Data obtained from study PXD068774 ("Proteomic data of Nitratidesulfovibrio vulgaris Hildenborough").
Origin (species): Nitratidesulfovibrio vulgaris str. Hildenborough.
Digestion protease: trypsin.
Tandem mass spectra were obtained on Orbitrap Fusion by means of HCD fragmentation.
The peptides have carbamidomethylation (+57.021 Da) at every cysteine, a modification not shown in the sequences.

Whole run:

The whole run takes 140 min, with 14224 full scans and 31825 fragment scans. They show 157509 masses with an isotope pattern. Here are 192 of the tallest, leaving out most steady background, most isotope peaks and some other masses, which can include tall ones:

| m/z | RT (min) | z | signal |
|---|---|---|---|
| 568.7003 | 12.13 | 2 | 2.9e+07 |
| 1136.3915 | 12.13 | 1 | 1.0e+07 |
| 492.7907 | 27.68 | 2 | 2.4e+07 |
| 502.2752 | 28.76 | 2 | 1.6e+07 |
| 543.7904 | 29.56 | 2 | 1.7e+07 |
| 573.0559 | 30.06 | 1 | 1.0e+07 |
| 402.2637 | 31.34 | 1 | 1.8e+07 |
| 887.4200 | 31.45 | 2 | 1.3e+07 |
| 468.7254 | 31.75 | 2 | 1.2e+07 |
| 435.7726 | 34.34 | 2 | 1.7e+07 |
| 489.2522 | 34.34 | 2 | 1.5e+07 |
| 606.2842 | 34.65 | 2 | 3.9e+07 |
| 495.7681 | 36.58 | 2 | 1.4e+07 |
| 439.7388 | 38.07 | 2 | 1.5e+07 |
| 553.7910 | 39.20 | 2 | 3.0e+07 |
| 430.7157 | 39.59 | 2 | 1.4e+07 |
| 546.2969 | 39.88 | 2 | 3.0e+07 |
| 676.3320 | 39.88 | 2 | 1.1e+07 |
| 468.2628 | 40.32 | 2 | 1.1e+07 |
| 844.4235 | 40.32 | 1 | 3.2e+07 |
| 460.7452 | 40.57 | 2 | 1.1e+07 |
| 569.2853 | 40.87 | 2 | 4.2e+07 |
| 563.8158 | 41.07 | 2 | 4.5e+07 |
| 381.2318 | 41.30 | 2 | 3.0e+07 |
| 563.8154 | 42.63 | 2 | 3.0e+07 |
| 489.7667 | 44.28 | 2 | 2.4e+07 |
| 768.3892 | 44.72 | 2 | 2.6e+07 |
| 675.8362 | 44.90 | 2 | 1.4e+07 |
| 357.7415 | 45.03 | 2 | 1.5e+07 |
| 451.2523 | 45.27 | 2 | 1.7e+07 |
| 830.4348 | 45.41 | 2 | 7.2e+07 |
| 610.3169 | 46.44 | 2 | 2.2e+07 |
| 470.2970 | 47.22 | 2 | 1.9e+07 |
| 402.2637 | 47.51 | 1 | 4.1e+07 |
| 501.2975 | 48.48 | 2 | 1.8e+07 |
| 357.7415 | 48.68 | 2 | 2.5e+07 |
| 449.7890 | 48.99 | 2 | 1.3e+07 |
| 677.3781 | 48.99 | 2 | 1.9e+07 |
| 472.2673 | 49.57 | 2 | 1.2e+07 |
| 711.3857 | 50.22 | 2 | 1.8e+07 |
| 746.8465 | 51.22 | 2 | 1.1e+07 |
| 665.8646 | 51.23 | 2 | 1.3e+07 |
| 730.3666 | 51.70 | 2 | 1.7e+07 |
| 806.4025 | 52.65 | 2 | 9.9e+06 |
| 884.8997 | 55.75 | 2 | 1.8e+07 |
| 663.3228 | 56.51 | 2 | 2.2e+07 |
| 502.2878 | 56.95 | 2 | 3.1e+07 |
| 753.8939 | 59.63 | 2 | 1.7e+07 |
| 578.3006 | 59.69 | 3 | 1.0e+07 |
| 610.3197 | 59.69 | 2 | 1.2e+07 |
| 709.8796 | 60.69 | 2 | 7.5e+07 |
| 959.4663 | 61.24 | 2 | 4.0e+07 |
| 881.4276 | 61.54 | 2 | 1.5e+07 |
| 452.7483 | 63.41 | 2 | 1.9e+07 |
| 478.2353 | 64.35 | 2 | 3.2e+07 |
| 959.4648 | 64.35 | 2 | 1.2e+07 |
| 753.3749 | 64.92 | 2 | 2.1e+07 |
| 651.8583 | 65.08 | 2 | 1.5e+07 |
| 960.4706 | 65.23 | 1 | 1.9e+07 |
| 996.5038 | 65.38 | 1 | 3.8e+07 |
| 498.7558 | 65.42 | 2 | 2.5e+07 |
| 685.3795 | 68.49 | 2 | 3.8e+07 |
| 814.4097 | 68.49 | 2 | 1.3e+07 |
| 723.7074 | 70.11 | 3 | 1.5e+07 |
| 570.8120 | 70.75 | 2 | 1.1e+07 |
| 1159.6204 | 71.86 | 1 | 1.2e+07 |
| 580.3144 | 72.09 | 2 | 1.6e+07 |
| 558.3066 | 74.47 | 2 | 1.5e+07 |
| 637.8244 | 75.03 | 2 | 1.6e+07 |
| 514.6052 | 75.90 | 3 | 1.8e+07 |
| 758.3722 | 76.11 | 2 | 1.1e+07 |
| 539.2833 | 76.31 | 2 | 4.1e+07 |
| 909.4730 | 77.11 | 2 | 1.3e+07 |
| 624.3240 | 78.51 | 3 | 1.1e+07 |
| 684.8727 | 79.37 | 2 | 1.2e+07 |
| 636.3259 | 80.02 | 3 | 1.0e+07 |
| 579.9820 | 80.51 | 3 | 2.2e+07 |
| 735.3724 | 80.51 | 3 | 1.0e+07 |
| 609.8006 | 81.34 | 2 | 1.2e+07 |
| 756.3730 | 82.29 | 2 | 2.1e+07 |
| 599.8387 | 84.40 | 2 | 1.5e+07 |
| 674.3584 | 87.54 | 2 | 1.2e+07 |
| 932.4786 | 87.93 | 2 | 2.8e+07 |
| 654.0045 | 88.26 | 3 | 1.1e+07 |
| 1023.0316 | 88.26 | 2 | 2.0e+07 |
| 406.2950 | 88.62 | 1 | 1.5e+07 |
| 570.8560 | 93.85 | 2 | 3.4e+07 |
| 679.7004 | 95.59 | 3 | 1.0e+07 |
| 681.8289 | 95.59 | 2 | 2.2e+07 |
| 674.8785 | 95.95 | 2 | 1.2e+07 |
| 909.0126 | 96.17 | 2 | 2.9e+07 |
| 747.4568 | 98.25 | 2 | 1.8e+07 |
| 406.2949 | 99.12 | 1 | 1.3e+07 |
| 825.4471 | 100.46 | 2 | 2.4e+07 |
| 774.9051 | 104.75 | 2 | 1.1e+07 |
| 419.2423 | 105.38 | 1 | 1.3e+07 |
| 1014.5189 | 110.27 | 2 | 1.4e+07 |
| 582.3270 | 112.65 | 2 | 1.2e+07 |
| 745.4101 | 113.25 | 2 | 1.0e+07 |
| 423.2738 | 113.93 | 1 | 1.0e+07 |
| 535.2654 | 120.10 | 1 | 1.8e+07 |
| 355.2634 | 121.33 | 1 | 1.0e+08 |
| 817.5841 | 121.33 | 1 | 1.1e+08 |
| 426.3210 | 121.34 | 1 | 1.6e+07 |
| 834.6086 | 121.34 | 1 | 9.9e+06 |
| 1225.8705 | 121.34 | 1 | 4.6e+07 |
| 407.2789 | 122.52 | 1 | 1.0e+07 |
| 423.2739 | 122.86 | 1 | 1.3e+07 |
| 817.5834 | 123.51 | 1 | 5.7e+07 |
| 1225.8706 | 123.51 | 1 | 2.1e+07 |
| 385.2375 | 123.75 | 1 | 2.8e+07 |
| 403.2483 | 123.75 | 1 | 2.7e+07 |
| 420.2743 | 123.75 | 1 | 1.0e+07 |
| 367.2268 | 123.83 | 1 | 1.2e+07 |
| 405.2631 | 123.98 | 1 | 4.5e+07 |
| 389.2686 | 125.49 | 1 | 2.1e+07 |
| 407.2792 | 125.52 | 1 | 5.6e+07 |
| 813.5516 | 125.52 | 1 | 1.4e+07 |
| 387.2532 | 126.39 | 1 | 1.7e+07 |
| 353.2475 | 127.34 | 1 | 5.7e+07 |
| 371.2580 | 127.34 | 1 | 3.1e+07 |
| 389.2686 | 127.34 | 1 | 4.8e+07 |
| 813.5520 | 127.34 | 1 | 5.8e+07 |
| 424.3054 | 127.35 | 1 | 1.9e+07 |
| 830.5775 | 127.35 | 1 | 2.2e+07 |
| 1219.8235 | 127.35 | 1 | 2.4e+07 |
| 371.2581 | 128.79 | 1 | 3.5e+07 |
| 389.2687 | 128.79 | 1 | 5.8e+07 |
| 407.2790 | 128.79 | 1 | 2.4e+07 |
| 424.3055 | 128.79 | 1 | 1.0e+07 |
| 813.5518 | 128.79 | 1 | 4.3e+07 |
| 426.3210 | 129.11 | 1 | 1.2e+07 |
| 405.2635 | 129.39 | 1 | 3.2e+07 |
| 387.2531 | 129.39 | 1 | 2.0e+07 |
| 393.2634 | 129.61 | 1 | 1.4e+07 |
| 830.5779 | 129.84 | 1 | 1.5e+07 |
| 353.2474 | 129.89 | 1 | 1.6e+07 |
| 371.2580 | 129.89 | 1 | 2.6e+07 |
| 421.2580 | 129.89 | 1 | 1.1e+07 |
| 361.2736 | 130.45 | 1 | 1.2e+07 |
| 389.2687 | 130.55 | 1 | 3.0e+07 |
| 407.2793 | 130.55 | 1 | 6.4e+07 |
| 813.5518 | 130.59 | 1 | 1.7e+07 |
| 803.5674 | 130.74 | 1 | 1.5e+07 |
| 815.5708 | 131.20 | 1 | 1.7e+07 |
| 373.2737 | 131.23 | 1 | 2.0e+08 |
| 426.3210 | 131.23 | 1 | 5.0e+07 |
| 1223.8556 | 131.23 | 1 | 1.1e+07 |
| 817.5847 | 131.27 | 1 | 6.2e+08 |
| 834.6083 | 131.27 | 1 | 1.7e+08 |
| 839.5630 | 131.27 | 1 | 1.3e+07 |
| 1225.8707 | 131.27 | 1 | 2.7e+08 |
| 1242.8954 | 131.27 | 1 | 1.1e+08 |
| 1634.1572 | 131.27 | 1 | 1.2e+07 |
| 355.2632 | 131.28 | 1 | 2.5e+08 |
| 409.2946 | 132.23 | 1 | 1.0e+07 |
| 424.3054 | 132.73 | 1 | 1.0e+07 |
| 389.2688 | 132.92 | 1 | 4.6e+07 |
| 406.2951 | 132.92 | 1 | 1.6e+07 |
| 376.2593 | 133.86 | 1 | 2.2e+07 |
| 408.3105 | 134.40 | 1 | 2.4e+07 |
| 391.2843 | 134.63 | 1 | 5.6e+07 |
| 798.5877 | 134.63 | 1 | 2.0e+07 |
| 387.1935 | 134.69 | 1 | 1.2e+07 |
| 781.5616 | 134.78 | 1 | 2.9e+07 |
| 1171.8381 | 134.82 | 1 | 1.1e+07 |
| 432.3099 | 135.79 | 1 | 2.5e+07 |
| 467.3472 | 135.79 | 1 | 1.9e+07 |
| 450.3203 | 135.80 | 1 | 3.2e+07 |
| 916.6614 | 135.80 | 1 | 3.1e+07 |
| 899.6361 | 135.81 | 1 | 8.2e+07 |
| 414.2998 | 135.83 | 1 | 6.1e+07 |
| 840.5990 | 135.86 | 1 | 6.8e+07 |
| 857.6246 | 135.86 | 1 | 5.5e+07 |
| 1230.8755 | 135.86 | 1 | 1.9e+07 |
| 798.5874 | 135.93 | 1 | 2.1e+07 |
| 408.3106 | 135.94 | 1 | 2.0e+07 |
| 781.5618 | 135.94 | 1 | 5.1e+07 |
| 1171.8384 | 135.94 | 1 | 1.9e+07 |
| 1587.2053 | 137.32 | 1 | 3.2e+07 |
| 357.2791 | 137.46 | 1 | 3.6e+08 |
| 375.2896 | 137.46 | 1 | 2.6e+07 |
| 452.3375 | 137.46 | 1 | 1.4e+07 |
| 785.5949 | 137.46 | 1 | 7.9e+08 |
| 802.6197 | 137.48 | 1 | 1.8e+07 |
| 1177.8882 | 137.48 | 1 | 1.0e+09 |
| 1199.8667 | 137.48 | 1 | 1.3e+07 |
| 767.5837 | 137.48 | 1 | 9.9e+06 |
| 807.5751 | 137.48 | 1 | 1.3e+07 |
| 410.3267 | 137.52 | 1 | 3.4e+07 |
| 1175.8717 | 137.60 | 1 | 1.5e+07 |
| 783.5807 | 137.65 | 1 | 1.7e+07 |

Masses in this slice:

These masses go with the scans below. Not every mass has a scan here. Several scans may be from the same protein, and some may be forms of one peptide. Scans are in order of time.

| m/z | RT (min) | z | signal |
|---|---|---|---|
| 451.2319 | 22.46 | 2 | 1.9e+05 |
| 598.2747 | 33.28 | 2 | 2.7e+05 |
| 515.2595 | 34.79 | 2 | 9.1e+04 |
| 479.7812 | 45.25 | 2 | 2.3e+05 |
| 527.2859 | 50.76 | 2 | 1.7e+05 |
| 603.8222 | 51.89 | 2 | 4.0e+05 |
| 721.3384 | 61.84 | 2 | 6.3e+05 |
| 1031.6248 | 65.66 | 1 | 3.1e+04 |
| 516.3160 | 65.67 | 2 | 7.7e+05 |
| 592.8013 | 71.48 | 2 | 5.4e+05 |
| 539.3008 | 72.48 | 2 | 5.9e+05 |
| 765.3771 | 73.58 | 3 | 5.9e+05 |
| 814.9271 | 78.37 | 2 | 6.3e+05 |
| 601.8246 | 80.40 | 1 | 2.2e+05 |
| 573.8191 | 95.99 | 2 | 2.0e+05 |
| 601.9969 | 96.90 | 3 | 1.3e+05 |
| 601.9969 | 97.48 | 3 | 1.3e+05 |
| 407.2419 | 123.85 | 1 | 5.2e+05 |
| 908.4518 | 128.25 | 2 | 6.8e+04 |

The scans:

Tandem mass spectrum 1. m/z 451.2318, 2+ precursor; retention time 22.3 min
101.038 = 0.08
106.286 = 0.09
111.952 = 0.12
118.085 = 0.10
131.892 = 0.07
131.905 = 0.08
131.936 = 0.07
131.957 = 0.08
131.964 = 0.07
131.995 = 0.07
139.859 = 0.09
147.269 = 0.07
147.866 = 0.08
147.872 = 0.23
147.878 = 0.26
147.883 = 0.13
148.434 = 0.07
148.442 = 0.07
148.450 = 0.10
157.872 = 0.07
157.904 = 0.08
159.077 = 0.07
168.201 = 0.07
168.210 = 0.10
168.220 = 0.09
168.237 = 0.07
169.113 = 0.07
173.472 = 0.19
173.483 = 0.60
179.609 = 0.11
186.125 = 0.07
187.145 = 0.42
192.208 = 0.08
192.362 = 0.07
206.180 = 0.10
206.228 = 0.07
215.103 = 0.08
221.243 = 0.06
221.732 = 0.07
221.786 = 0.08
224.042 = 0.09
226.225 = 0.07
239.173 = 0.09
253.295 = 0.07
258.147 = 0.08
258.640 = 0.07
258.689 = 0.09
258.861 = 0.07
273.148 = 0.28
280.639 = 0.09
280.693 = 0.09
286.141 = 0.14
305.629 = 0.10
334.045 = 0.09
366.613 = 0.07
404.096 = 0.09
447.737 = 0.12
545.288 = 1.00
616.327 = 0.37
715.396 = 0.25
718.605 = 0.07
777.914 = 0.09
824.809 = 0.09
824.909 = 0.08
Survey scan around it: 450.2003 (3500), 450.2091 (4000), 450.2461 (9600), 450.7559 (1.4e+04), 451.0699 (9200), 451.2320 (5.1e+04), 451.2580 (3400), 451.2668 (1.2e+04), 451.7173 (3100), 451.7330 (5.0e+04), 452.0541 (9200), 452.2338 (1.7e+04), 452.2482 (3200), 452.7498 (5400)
Annotation: y4 = 545.288, y4²⁺ = 273.148, y5 = 616.327, y6 = 715.396, b3 = 286.141, a2 = 159.077, a3 = 258.147
Match: ADVAPCIR (90%)

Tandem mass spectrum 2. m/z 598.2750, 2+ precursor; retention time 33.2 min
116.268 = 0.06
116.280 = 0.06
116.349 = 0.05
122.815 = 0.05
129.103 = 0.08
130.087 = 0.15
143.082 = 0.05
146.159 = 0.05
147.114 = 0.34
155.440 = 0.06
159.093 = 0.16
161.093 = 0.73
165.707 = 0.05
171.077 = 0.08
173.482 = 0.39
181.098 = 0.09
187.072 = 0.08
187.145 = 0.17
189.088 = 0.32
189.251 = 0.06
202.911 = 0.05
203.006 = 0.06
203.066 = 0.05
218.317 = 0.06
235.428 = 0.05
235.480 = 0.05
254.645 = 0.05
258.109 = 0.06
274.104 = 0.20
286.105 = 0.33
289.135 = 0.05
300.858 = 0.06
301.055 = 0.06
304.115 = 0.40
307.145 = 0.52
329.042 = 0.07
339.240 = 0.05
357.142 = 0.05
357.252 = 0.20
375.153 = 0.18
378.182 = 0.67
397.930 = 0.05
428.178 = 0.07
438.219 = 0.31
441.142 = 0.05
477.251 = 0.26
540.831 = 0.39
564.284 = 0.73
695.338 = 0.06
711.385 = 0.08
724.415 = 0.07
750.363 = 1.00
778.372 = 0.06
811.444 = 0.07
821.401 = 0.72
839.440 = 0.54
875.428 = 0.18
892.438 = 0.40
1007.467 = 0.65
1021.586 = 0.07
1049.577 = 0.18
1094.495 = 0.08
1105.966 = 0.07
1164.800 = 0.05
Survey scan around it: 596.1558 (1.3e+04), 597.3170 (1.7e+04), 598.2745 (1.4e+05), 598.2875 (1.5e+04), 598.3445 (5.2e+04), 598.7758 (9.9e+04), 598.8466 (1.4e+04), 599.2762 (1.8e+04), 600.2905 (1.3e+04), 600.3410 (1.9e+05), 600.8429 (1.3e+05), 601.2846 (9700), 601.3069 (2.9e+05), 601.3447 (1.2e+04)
Annotation: y1 = 147.114, y2 = 307.145, y3 = 378.182, y4 = 477.251, y5 = 564.284, y6 = 750.363, y7 = 821.401, y8 = 892.438, y9 = 1007.467, y10 = 1094.495, b2 = 189.088, b3 = 304.115, b4 = 375.153, y1-H2O = 129.103, y1-NH3 = 130.087, y2-H2O = 289.135, b2-H2O = 171.077, b3-H2O = 286.105, b4-H2O = 357.142, b5-H2O = 428.178, a2 = 161.093, internal AA = 143.082, internal DA = 187.072, internal SD = 203.066, internal DAA = 258.109, internal SDA = 274.104, W immonium = 159.093
Match: TSDAAWSVACK (99%)
Likely interfering peptide: DVRPAATQPLK [z=2] - y3 = 357.252, b7 = 711.385, b8 = 839.440, b10 = 1049.577

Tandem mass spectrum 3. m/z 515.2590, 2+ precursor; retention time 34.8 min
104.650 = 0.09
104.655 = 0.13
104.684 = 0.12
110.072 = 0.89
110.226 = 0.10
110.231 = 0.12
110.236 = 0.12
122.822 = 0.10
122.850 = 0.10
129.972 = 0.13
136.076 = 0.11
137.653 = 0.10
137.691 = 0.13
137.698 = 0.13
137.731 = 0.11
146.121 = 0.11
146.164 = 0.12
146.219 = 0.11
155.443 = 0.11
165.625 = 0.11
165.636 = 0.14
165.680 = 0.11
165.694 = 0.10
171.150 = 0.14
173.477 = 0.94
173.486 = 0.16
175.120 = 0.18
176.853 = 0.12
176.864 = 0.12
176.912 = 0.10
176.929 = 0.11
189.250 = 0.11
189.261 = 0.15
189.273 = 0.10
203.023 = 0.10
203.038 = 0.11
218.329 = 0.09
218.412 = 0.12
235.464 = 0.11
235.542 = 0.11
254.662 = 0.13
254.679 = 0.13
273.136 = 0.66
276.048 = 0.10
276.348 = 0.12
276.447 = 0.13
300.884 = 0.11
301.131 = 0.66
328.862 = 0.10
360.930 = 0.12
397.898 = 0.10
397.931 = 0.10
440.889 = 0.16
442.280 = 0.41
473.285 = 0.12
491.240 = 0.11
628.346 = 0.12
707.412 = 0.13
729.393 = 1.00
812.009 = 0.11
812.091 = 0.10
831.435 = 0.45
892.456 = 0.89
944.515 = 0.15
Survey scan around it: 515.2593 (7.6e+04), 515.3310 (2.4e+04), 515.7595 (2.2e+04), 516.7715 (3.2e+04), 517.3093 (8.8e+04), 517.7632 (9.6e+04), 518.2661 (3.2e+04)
Annotation: y1 = 175.120, y4 = 442.280, y6 = 628.346, y7 = 729.393, y8 = 892.456, b2 = 301.131, a2 = 273.136, H immonium = 110.072, Y immonium = 136.076
Match: HYTGEPVAR (99%)

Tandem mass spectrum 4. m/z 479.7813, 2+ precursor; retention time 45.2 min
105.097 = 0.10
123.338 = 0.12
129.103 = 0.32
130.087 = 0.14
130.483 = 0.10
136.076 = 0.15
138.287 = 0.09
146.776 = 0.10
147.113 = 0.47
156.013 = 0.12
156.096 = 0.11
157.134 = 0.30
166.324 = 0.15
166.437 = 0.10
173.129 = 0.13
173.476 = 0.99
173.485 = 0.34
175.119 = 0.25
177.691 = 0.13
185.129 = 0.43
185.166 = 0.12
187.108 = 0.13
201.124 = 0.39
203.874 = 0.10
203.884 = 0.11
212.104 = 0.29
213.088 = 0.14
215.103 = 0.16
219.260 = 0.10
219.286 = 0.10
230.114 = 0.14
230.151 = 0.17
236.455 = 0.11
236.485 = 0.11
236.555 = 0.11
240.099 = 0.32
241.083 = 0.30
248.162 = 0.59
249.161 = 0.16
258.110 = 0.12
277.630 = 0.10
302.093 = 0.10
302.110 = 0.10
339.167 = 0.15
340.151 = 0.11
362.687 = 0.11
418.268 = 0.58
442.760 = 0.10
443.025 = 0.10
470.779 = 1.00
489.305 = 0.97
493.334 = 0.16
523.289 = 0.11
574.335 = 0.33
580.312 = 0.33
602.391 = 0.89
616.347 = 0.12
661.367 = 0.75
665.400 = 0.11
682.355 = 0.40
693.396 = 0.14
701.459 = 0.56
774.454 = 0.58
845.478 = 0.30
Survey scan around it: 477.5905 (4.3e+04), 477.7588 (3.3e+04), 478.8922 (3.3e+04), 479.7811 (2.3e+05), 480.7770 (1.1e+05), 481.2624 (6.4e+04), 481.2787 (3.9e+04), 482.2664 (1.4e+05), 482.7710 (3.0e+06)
Annotation: y1 = 147.113, y2 = 248.162, y4 = 418.268, y5 = 489.305, y6 = 602.391, y7 = 701.459, b2 = 258.110, y1-H2O = 129.103, y1-NH3 = 130.087, y2-H2O = 230.151, y4-NH3²⁺ = 201.124, b2-H2O = 240.099, b2-NH3 = 241.083, b3-H2O = 339.167, b3-NH3 = 340.151, b5-H2O = 523.289, b6-H2O = 580.312, b7-H2O = 693.396, a2 = 230.114, precursor-H2O²⁺ = 470.779, internal LA-CO = 157.134, internal LA = 185.129
Match: QEVLAGLTK (99%)

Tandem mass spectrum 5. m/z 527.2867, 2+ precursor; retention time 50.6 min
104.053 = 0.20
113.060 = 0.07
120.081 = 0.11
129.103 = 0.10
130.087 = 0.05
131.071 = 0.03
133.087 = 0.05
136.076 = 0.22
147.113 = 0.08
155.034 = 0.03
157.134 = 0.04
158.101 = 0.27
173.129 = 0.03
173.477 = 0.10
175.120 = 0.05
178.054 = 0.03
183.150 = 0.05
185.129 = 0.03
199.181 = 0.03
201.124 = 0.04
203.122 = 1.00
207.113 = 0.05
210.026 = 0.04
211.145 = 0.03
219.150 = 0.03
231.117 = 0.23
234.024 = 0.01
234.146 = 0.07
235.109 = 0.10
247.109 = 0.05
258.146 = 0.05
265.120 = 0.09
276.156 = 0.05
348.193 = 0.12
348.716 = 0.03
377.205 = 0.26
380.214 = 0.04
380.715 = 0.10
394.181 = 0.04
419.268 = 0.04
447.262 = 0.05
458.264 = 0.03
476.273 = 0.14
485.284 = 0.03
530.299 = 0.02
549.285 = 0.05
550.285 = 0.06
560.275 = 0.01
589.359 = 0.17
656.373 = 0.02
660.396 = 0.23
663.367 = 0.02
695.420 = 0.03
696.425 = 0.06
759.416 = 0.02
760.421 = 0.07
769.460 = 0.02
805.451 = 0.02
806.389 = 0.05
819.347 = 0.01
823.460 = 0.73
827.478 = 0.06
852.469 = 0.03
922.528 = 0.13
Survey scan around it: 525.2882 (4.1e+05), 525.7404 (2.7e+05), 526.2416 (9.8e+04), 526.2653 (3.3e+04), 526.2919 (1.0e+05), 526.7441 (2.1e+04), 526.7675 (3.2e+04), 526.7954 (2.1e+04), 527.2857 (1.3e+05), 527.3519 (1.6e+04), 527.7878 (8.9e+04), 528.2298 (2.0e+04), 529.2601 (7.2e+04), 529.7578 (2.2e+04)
Annotation: y1 = 147.113, y2 = 276.156, y3 = 377.205, y4 = 476.273, y5 = 589.359, y6 = 660.396, y7 = 823.460, y8 = 922.528, b2 = 231.117, b3 = 394.181, y1-H2O = 129.103, y1-NH3 = 130.087, y2-H2O = 258.146, y4-H2O = 458.264, y7-H2O = 805.451, a2 = 203.122, internal AL-CO = 157.134, internal VT-CO = 173.129, internal AL = 185.129, internal VT = 201.124, internal YA-CO = 207.113, internal YA = 235.109, internal YAL = 348.193, internal VYAL = 447.262, M immonium = 104.053, Y immonium = 136.076
Match: MVYALVTEK (99%)

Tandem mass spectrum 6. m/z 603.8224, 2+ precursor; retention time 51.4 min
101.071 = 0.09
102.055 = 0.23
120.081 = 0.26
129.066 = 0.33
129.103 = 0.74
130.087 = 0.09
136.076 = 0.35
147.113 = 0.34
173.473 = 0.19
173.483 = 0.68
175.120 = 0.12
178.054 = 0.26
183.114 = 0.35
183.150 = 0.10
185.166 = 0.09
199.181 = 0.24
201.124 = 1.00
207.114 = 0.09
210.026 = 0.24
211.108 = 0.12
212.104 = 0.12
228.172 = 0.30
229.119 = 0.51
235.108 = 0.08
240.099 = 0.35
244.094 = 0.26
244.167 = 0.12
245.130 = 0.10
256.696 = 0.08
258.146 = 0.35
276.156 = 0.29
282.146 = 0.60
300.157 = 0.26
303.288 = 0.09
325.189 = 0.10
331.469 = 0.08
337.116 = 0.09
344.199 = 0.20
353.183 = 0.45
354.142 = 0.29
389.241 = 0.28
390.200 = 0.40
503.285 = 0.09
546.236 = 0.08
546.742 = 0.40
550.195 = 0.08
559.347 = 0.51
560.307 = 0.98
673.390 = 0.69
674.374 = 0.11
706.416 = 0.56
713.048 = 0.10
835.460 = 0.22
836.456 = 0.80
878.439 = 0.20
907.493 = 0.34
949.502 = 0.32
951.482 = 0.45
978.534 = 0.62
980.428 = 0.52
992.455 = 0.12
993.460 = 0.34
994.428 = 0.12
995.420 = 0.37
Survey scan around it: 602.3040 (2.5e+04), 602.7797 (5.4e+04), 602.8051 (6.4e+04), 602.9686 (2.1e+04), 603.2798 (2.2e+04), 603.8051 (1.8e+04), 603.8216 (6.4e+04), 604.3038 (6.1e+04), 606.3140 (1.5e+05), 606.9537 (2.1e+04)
Annotation: y1 = 147.113, y2 = 276.156, y3 = 390.200, y4 = 503.285, y5 = 560.307, y6 = 673.390, y7 = 836.456, y8 = 907.493, y9 = 978.534, b2 = 229.119, b3 = 300.157, y1-H2O = 129.103, y1-NH3 = 130.087, y2-H2O = 258.146, b2-H2O = 211.108, b3-H2O = 282.146, b4-H2O = 353.183, a1 = 102.055, a2 = 201.124, internal AY-CO = 207.114, internal AY = 235.108, internal NE = 244.094, Y immonium = 136.076
Match: EVAAYLGINEK (99%)

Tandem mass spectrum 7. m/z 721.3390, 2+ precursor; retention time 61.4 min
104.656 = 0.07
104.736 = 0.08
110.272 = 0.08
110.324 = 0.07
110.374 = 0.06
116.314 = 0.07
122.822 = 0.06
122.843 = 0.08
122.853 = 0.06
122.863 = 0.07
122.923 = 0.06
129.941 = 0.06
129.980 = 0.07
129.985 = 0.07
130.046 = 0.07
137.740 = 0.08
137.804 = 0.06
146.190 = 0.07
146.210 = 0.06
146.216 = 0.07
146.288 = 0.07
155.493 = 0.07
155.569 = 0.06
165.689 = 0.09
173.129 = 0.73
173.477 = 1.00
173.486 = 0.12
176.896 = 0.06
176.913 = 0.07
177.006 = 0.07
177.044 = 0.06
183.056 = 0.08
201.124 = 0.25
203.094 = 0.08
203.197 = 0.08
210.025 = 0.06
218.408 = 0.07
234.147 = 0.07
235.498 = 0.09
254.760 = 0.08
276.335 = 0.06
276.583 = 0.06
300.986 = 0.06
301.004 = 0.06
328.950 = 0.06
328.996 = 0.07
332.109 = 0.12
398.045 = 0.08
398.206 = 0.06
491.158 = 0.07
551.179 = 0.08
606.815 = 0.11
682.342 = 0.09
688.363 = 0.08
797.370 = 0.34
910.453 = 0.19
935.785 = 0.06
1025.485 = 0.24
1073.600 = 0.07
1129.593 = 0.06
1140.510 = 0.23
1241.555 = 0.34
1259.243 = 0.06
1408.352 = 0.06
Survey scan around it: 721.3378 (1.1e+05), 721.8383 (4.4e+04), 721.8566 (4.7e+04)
Annotation: y2 = 234.147, y6 = 682.342, y7 = 797.370, y8 = 910.453, y9 = 1025.485, y10 = 1140.510, y11 = 1241.555, b2 = 201.124, a2 = 173.129, internal TDD = 332.109
Match: SLTDDLDGYDLSK (99%)

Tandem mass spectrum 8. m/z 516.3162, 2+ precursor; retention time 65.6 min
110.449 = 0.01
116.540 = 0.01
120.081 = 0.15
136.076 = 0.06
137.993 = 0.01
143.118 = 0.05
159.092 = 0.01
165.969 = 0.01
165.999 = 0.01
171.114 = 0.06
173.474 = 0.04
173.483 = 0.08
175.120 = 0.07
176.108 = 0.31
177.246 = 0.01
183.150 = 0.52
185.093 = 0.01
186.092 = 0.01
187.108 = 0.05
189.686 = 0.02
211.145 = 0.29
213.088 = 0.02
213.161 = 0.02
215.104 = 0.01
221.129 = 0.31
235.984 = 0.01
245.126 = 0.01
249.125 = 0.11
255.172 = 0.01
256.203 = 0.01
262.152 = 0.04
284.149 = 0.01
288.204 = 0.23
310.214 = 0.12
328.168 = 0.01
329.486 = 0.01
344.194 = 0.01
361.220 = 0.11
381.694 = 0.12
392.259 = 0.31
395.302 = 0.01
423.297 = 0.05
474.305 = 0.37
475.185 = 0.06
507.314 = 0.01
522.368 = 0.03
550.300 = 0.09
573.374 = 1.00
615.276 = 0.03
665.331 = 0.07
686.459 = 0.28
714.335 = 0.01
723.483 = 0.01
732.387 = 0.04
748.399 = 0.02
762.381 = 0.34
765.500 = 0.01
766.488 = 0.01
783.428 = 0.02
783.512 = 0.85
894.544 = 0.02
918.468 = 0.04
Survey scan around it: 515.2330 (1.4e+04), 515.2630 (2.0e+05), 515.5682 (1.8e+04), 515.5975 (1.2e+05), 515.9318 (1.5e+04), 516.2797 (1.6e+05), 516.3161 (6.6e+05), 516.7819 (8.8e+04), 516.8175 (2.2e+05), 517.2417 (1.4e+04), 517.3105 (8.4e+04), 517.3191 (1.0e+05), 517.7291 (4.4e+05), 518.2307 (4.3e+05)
Annotation: y1 = 175.120, y2 = 262.152, y3 = 361.220, y4 = 474.305, y5 = 573.374, y6 = 686.459, y7 = 783.512, y7²⁺ = 392.259, b2 = 249.125, y2-NH3 = 245.126, y3-NH3 = 344.194, y7-H2O = 765.500, y7-NH3 = 766.488, b3-H2O = 328.168, a2 = 221.129, precursor-H2O²⁺ = 507.314, internal PI-CO = 183.150, internal VS = 187.108, internal PI = 211.145, internal IV = 213.161, internal PIV = 310.214, internal PIVL = 423.297, internal PIVLV = 522.368, F immonium = 120.081
Match: FTPIVLVSR (99%)

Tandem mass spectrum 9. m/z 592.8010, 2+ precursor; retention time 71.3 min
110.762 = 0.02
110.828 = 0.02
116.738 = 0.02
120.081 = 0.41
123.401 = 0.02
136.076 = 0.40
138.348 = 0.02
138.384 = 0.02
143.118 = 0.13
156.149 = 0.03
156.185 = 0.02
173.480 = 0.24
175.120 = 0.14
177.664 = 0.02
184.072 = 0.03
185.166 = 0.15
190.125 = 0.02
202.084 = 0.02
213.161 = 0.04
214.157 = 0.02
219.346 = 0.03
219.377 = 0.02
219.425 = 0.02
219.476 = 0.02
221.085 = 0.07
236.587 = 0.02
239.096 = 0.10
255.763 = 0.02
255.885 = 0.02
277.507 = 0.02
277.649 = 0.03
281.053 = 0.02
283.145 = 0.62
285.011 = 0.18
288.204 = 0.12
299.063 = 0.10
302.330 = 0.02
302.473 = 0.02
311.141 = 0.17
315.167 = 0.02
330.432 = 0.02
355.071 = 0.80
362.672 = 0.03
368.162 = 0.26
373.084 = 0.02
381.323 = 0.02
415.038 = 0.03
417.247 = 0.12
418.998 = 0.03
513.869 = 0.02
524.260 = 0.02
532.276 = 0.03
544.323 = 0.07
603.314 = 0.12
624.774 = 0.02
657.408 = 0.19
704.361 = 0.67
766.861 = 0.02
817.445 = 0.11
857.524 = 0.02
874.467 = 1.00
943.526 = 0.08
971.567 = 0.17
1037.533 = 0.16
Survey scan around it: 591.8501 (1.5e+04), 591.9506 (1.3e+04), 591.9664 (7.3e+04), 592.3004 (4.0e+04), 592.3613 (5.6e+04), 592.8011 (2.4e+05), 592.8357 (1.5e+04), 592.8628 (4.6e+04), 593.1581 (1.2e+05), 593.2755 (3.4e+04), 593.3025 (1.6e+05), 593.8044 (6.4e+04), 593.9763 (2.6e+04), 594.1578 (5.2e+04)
Annotation: y1 = 175.120, y2 = 288.204, y3 = 417.247, y4 = 532.276, y5 = 603.314, y6 = 704.361, y7 = 817.445, y8 = 874.467, y9 = 1037.533, b2 = 311.141, b3 = 368.162, a2 = 283.145, F immonium = 120.081, Y immonium = 136.076
Match: FYGITADELR (99%)

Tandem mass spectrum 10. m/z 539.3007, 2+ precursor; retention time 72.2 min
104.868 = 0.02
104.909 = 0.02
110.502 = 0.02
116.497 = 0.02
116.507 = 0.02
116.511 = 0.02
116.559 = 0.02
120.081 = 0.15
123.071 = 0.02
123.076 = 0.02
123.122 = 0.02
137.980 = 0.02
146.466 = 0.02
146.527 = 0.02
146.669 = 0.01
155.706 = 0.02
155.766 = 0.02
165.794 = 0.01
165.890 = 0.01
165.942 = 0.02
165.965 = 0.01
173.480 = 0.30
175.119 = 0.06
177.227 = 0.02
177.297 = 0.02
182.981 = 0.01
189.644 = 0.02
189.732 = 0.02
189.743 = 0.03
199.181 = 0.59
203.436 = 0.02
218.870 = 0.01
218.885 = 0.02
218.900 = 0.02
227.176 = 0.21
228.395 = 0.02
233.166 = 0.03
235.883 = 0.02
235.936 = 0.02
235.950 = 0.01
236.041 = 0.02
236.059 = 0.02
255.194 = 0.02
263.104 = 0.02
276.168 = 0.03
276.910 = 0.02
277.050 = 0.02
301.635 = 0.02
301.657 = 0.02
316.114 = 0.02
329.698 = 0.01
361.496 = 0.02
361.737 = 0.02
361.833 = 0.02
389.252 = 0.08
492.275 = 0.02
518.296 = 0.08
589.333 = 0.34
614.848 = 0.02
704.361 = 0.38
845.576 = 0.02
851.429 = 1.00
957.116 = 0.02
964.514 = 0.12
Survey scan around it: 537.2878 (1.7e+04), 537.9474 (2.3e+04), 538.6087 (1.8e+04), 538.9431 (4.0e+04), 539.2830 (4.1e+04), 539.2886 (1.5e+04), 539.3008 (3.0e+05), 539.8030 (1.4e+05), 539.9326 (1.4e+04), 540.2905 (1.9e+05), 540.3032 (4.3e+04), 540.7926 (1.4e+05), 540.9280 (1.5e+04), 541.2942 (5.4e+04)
Annotation: y1 = 175.119, y2 = 276.168, y3 = 389.252, y4 = 518.296, y5 = 589.333, y6 = 704.361, y7 = 851.429, y8 = 964.514, b2 = 227.176, a2 = 199.181, internal FD = 263.104, internal DAE = 316.114, F immonium = 120.081
Match: LLFDAELTR (99%)

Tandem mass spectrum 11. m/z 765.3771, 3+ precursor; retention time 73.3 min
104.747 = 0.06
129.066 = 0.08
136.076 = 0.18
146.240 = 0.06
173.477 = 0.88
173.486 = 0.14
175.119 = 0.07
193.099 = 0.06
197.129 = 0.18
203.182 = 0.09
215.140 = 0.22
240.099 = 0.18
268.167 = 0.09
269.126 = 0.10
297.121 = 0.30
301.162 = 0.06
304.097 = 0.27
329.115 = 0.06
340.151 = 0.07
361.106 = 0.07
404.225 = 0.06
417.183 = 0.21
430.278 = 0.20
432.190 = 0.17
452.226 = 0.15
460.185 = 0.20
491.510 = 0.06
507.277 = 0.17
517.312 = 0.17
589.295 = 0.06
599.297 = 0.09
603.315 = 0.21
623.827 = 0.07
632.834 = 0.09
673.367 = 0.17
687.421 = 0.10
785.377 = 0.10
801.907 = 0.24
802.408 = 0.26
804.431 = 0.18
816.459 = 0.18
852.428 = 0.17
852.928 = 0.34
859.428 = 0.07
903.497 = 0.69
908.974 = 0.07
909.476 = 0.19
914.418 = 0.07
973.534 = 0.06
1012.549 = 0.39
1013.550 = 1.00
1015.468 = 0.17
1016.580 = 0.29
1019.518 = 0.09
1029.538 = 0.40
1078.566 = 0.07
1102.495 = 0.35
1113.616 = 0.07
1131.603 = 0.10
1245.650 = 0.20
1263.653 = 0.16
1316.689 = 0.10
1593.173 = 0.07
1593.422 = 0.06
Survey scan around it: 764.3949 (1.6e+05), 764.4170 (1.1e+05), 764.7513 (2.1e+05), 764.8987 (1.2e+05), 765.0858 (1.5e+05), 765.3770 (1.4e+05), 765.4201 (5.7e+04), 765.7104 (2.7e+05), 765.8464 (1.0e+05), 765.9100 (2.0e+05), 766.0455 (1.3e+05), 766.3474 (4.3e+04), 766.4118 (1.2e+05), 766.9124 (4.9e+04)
Annotation: y1 = 175.119, y4 = 430.278, y7 = 673.367, y9 = 859.428, y11 = 1029.538, y13 = 1263.653, y17²⁺ = 801.907, y18²⁺ = 852.428, y19²⁺ = 908.974, y13-H2O = 1245.650, b2-H2O = 240.099, b3-H2O = 297.121, b4-H2O = 460.185, internal PGN = 269.126, Y immonium = 136.076, y17²⁺ isotope = 802.408
Match: EQGYLTAPGNPHGIADAGDIAAR (90%)
Likely interfering peptide: ITANDLSEAVLASAR [z=2] - b2 = 215.140, y4 = 404.225, y5 = 517.312, y7 = 687.421, y8 = 816.459, y9 = 903.497, y10 = 1016.580, y11 = 1131.603, y13 = 1316.689

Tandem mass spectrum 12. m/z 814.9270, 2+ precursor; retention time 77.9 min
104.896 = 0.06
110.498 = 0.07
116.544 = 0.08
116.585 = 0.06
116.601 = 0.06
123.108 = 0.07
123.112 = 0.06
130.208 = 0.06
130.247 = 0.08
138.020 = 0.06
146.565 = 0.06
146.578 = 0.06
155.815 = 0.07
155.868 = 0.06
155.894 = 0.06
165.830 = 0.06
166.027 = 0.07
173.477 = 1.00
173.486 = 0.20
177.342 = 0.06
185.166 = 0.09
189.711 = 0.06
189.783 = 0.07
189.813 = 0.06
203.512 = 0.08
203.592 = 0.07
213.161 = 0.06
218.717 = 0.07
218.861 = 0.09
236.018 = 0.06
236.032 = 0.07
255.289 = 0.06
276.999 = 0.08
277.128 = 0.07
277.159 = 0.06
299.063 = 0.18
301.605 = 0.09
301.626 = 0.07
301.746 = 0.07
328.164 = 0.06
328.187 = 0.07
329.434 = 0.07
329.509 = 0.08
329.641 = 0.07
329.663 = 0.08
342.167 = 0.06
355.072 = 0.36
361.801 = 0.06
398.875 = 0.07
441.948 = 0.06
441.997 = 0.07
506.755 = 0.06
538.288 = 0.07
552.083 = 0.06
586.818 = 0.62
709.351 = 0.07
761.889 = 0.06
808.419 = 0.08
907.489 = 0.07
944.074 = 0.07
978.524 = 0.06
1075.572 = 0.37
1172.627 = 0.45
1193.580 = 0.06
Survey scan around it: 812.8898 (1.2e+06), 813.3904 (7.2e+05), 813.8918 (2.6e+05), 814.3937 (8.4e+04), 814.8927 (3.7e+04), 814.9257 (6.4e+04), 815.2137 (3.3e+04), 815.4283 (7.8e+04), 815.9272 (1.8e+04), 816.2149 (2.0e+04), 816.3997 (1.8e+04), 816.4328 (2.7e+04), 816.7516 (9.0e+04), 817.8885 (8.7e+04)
Annotation: y5 = 709.351, y6 = 808.419, y7 = 907.489, y8 = 978.524, y9 = 1075.572, y9²⁺ = 538.288, y10 = 1172.627, y10²⁺ = 586.818, b2 = 213.161, b3 = 328.187, a2 = 185.166
Match: VLDEPPAVVNFCIR (99%)

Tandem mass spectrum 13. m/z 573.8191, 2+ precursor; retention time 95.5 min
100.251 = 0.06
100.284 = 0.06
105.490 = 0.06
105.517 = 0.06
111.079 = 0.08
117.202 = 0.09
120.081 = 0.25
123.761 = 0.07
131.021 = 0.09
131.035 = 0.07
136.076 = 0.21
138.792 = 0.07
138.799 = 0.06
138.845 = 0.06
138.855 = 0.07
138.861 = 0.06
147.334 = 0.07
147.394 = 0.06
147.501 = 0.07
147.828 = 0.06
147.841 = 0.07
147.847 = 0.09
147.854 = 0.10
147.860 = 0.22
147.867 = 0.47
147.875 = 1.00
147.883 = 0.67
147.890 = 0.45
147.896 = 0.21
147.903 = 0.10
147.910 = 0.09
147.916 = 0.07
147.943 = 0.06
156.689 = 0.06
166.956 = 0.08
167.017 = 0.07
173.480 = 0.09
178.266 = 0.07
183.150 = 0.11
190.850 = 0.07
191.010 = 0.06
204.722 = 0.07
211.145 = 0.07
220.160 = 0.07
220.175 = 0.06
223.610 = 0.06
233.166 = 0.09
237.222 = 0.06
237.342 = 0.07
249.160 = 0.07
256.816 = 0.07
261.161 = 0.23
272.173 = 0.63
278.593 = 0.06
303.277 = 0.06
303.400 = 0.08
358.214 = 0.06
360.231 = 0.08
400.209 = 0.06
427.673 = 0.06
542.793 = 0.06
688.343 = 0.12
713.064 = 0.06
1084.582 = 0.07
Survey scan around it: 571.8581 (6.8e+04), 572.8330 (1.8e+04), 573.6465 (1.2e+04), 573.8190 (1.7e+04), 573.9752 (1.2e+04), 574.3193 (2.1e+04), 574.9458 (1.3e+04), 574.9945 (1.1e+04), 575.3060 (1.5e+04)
Annotation: y2 = 272.173, y6 = 688.343, b2 = 261.161, b3 = 360.231, a2 = 233.166, F immonium = 120.081
Match: FLVVFPGDPR (90%)

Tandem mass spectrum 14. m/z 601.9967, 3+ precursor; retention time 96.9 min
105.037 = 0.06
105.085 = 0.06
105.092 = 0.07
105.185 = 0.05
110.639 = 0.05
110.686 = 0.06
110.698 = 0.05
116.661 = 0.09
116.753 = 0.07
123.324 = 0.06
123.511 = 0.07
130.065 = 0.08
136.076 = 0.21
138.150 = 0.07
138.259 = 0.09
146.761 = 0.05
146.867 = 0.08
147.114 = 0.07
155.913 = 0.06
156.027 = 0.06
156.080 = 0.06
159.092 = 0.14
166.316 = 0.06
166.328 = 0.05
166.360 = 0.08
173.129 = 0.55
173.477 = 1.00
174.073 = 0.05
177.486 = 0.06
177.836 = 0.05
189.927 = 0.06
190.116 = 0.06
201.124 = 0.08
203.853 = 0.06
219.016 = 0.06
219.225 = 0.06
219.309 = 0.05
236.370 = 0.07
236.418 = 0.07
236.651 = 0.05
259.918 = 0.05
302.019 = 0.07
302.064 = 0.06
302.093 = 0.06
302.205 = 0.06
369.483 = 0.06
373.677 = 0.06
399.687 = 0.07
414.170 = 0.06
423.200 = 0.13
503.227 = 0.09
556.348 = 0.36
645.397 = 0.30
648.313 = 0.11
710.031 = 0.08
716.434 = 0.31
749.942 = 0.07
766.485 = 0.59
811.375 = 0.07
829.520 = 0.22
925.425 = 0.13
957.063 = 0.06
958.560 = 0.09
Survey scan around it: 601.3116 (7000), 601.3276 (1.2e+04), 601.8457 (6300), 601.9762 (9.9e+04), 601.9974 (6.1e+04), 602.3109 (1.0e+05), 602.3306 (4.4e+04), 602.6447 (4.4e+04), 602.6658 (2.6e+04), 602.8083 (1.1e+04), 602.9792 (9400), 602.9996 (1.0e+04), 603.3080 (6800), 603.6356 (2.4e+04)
Annotation: y1 = 147.114, y5 = 556.348, y7 = 766.485, b4 = 423.200, b7 = 648.313, b8 = 811.375, b9 = 925.425, y2-NH3 = 201.124, b2-NH3 = 156.027, b5-NH3 = 503.227, Y immonium = 136.076
Match: N[Deamidated]GHIPGAYNIPLPQLAK (85%)

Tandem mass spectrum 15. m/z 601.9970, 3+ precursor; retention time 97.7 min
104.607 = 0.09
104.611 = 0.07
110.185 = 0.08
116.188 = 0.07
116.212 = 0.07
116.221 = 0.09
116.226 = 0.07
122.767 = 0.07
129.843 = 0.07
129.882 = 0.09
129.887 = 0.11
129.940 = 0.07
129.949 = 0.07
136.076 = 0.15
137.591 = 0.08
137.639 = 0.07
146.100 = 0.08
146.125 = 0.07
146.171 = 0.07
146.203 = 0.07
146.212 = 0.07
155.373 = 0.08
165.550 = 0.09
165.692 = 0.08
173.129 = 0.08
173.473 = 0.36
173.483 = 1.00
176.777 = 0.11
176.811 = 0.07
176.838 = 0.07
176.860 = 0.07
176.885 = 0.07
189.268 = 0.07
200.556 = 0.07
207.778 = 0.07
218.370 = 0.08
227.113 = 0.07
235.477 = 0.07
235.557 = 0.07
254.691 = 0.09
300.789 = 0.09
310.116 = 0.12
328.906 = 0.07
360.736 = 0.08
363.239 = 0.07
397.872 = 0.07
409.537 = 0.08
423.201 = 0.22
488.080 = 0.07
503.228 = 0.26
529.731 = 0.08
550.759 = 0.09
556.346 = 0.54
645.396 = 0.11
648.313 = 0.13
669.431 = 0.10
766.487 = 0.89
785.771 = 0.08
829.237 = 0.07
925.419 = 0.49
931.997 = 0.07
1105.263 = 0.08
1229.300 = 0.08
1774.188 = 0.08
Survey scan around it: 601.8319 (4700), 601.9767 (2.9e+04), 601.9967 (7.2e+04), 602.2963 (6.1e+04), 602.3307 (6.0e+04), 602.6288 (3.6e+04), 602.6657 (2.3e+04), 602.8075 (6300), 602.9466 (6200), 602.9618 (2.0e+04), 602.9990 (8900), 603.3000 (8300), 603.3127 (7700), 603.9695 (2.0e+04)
The same precursor as scan 14. Shared peaks include that scan's b4, b7, b9, y5 and y7.
Annotation: y5 = 556.346, y6 = 669.431, y7 = 766.487, b3 = 310.116, b4 = 423.201, b7 = 648.313, b9 = 925.419, b5-NH3 = 503.228, Y immonium = 136.076
Match: N[Deamidated]GHIPGAYNIPLPQLAK (85%)

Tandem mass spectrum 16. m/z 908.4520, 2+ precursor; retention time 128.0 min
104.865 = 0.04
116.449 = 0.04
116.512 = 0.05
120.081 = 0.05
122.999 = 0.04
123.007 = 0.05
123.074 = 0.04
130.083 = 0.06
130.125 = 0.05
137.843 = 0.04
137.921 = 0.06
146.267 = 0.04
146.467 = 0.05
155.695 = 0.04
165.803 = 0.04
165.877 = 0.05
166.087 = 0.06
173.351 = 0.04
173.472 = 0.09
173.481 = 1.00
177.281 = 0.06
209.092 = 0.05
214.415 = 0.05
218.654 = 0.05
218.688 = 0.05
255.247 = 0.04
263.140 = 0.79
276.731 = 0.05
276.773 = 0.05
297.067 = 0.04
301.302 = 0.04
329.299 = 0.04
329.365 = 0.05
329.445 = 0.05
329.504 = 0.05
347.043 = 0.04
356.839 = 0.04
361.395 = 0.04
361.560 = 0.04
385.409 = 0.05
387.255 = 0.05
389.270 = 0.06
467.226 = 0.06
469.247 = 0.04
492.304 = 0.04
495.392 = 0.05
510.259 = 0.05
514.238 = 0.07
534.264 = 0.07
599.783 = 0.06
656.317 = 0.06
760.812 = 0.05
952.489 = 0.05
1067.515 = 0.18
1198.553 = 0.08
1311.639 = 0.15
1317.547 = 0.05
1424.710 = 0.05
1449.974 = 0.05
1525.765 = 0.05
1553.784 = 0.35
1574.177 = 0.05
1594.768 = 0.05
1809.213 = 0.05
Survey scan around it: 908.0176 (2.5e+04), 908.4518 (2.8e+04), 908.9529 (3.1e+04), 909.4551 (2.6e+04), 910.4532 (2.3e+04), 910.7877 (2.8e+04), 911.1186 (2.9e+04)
Annotation: y1 = 166.087, y2 = 263.140, b6 = 514.238, b10 = 952.489, b11 = 1067.515, b11²⁺ = 534.264, b12 = 1198.553, b12²⁺ = 599.783, b13 = 1311.639, b13²⁺ = 656.317, F immonium = 120.081
Match: AGGGDRIPLDDMLLEPF (99%)

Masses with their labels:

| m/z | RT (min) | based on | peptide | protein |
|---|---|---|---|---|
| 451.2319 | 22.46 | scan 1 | ADVAPCIR | DNA-binding domain, excisionase family (Q725M0) |
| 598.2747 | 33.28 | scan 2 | TSDAAWSVACK | Rhodanese-like domain protein (Q72CB5) |
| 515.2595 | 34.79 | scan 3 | HYTGEPVAR | Nitroreductase family protein (Q727U0) |
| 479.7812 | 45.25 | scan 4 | QEVLAGLTK | Nitroreductase family protein (Q727U0) |
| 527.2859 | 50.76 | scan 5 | MVYALVTEK | DNA-binding domain, excisionase family (Q725M0) |
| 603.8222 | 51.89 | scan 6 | EVAAYLGINEK | DNA-binding domain, excisionase family (Q725M0) |
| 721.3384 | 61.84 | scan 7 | SLTDDLDGYDLSK | DNA-binding domain, excisionase family (Q725M0) |
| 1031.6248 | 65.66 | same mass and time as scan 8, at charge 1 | FTPIVLVSR | Rhodanese-like domain protein (Q72CB5) |
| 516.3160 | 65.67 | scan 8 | FTPIVLVSR | Rhodanese-like domain protein (Q72CB5) |
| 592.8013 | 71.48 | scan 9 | FYGITADELR | Rhodanese-like domain protein (Q72CB5) |
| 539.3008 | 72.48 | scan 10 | LLFDAELTR | DNA-binding domain, excisionase family (Q725M0) |
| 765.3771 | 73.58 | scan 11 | EQGYLTAPGNPHGIADAGDIAAR | DNA-binding domain, excisionase family (Q725M0) |
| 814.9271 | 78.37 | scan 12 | VLDEPPAVVNFCIR | DNA-binding domain, excisionase family (Q725M0) |
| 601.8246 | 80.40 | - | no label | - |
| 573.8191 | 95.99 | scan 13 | FLVVFPGDPR | Nitroreductase family protein (Q727U0) |
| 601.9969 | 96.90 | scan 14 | N[Deamidated]GHIPGAYNIPLPQLAK | Rhodanese-like domain protein (Q72CB5) |
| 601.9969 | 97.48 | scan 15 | N[Deamidated]GHIPGAYNIPLPQLAK | Rhodanese-like domain protein (Q72CB5) |
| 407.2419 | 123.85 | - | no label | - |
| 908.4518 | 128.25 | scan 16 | AGGGDRIPLDDMLLEPF | Nitroreductase family protein (Q727U0) |

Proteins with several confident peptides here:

- Scans 1, 5, 6, 7, 10, 11 and 12: 7 peptides of DNA-binding domain, excisionase family (DVU_3193, Q725M0). These scans cover residues 72-91, 201-237, 252-260, 290-297 and 343-355 of its 366 residues.
- Scans 2, 8, 9, 14 and 15: 4 peptides of Rhodanese-like domain protein (DVU_1368, Q72CB5). These scans cover residues 439-448, 470-486 and 495-514 of its 540 residues.
- Scans 3, 4, 13 and 16: 4 peptides of Nitroreductase family protein (DVU_2764, Q727U0). These scans cover residues 19-27, 51-69 and 156-172 of its 172 residues.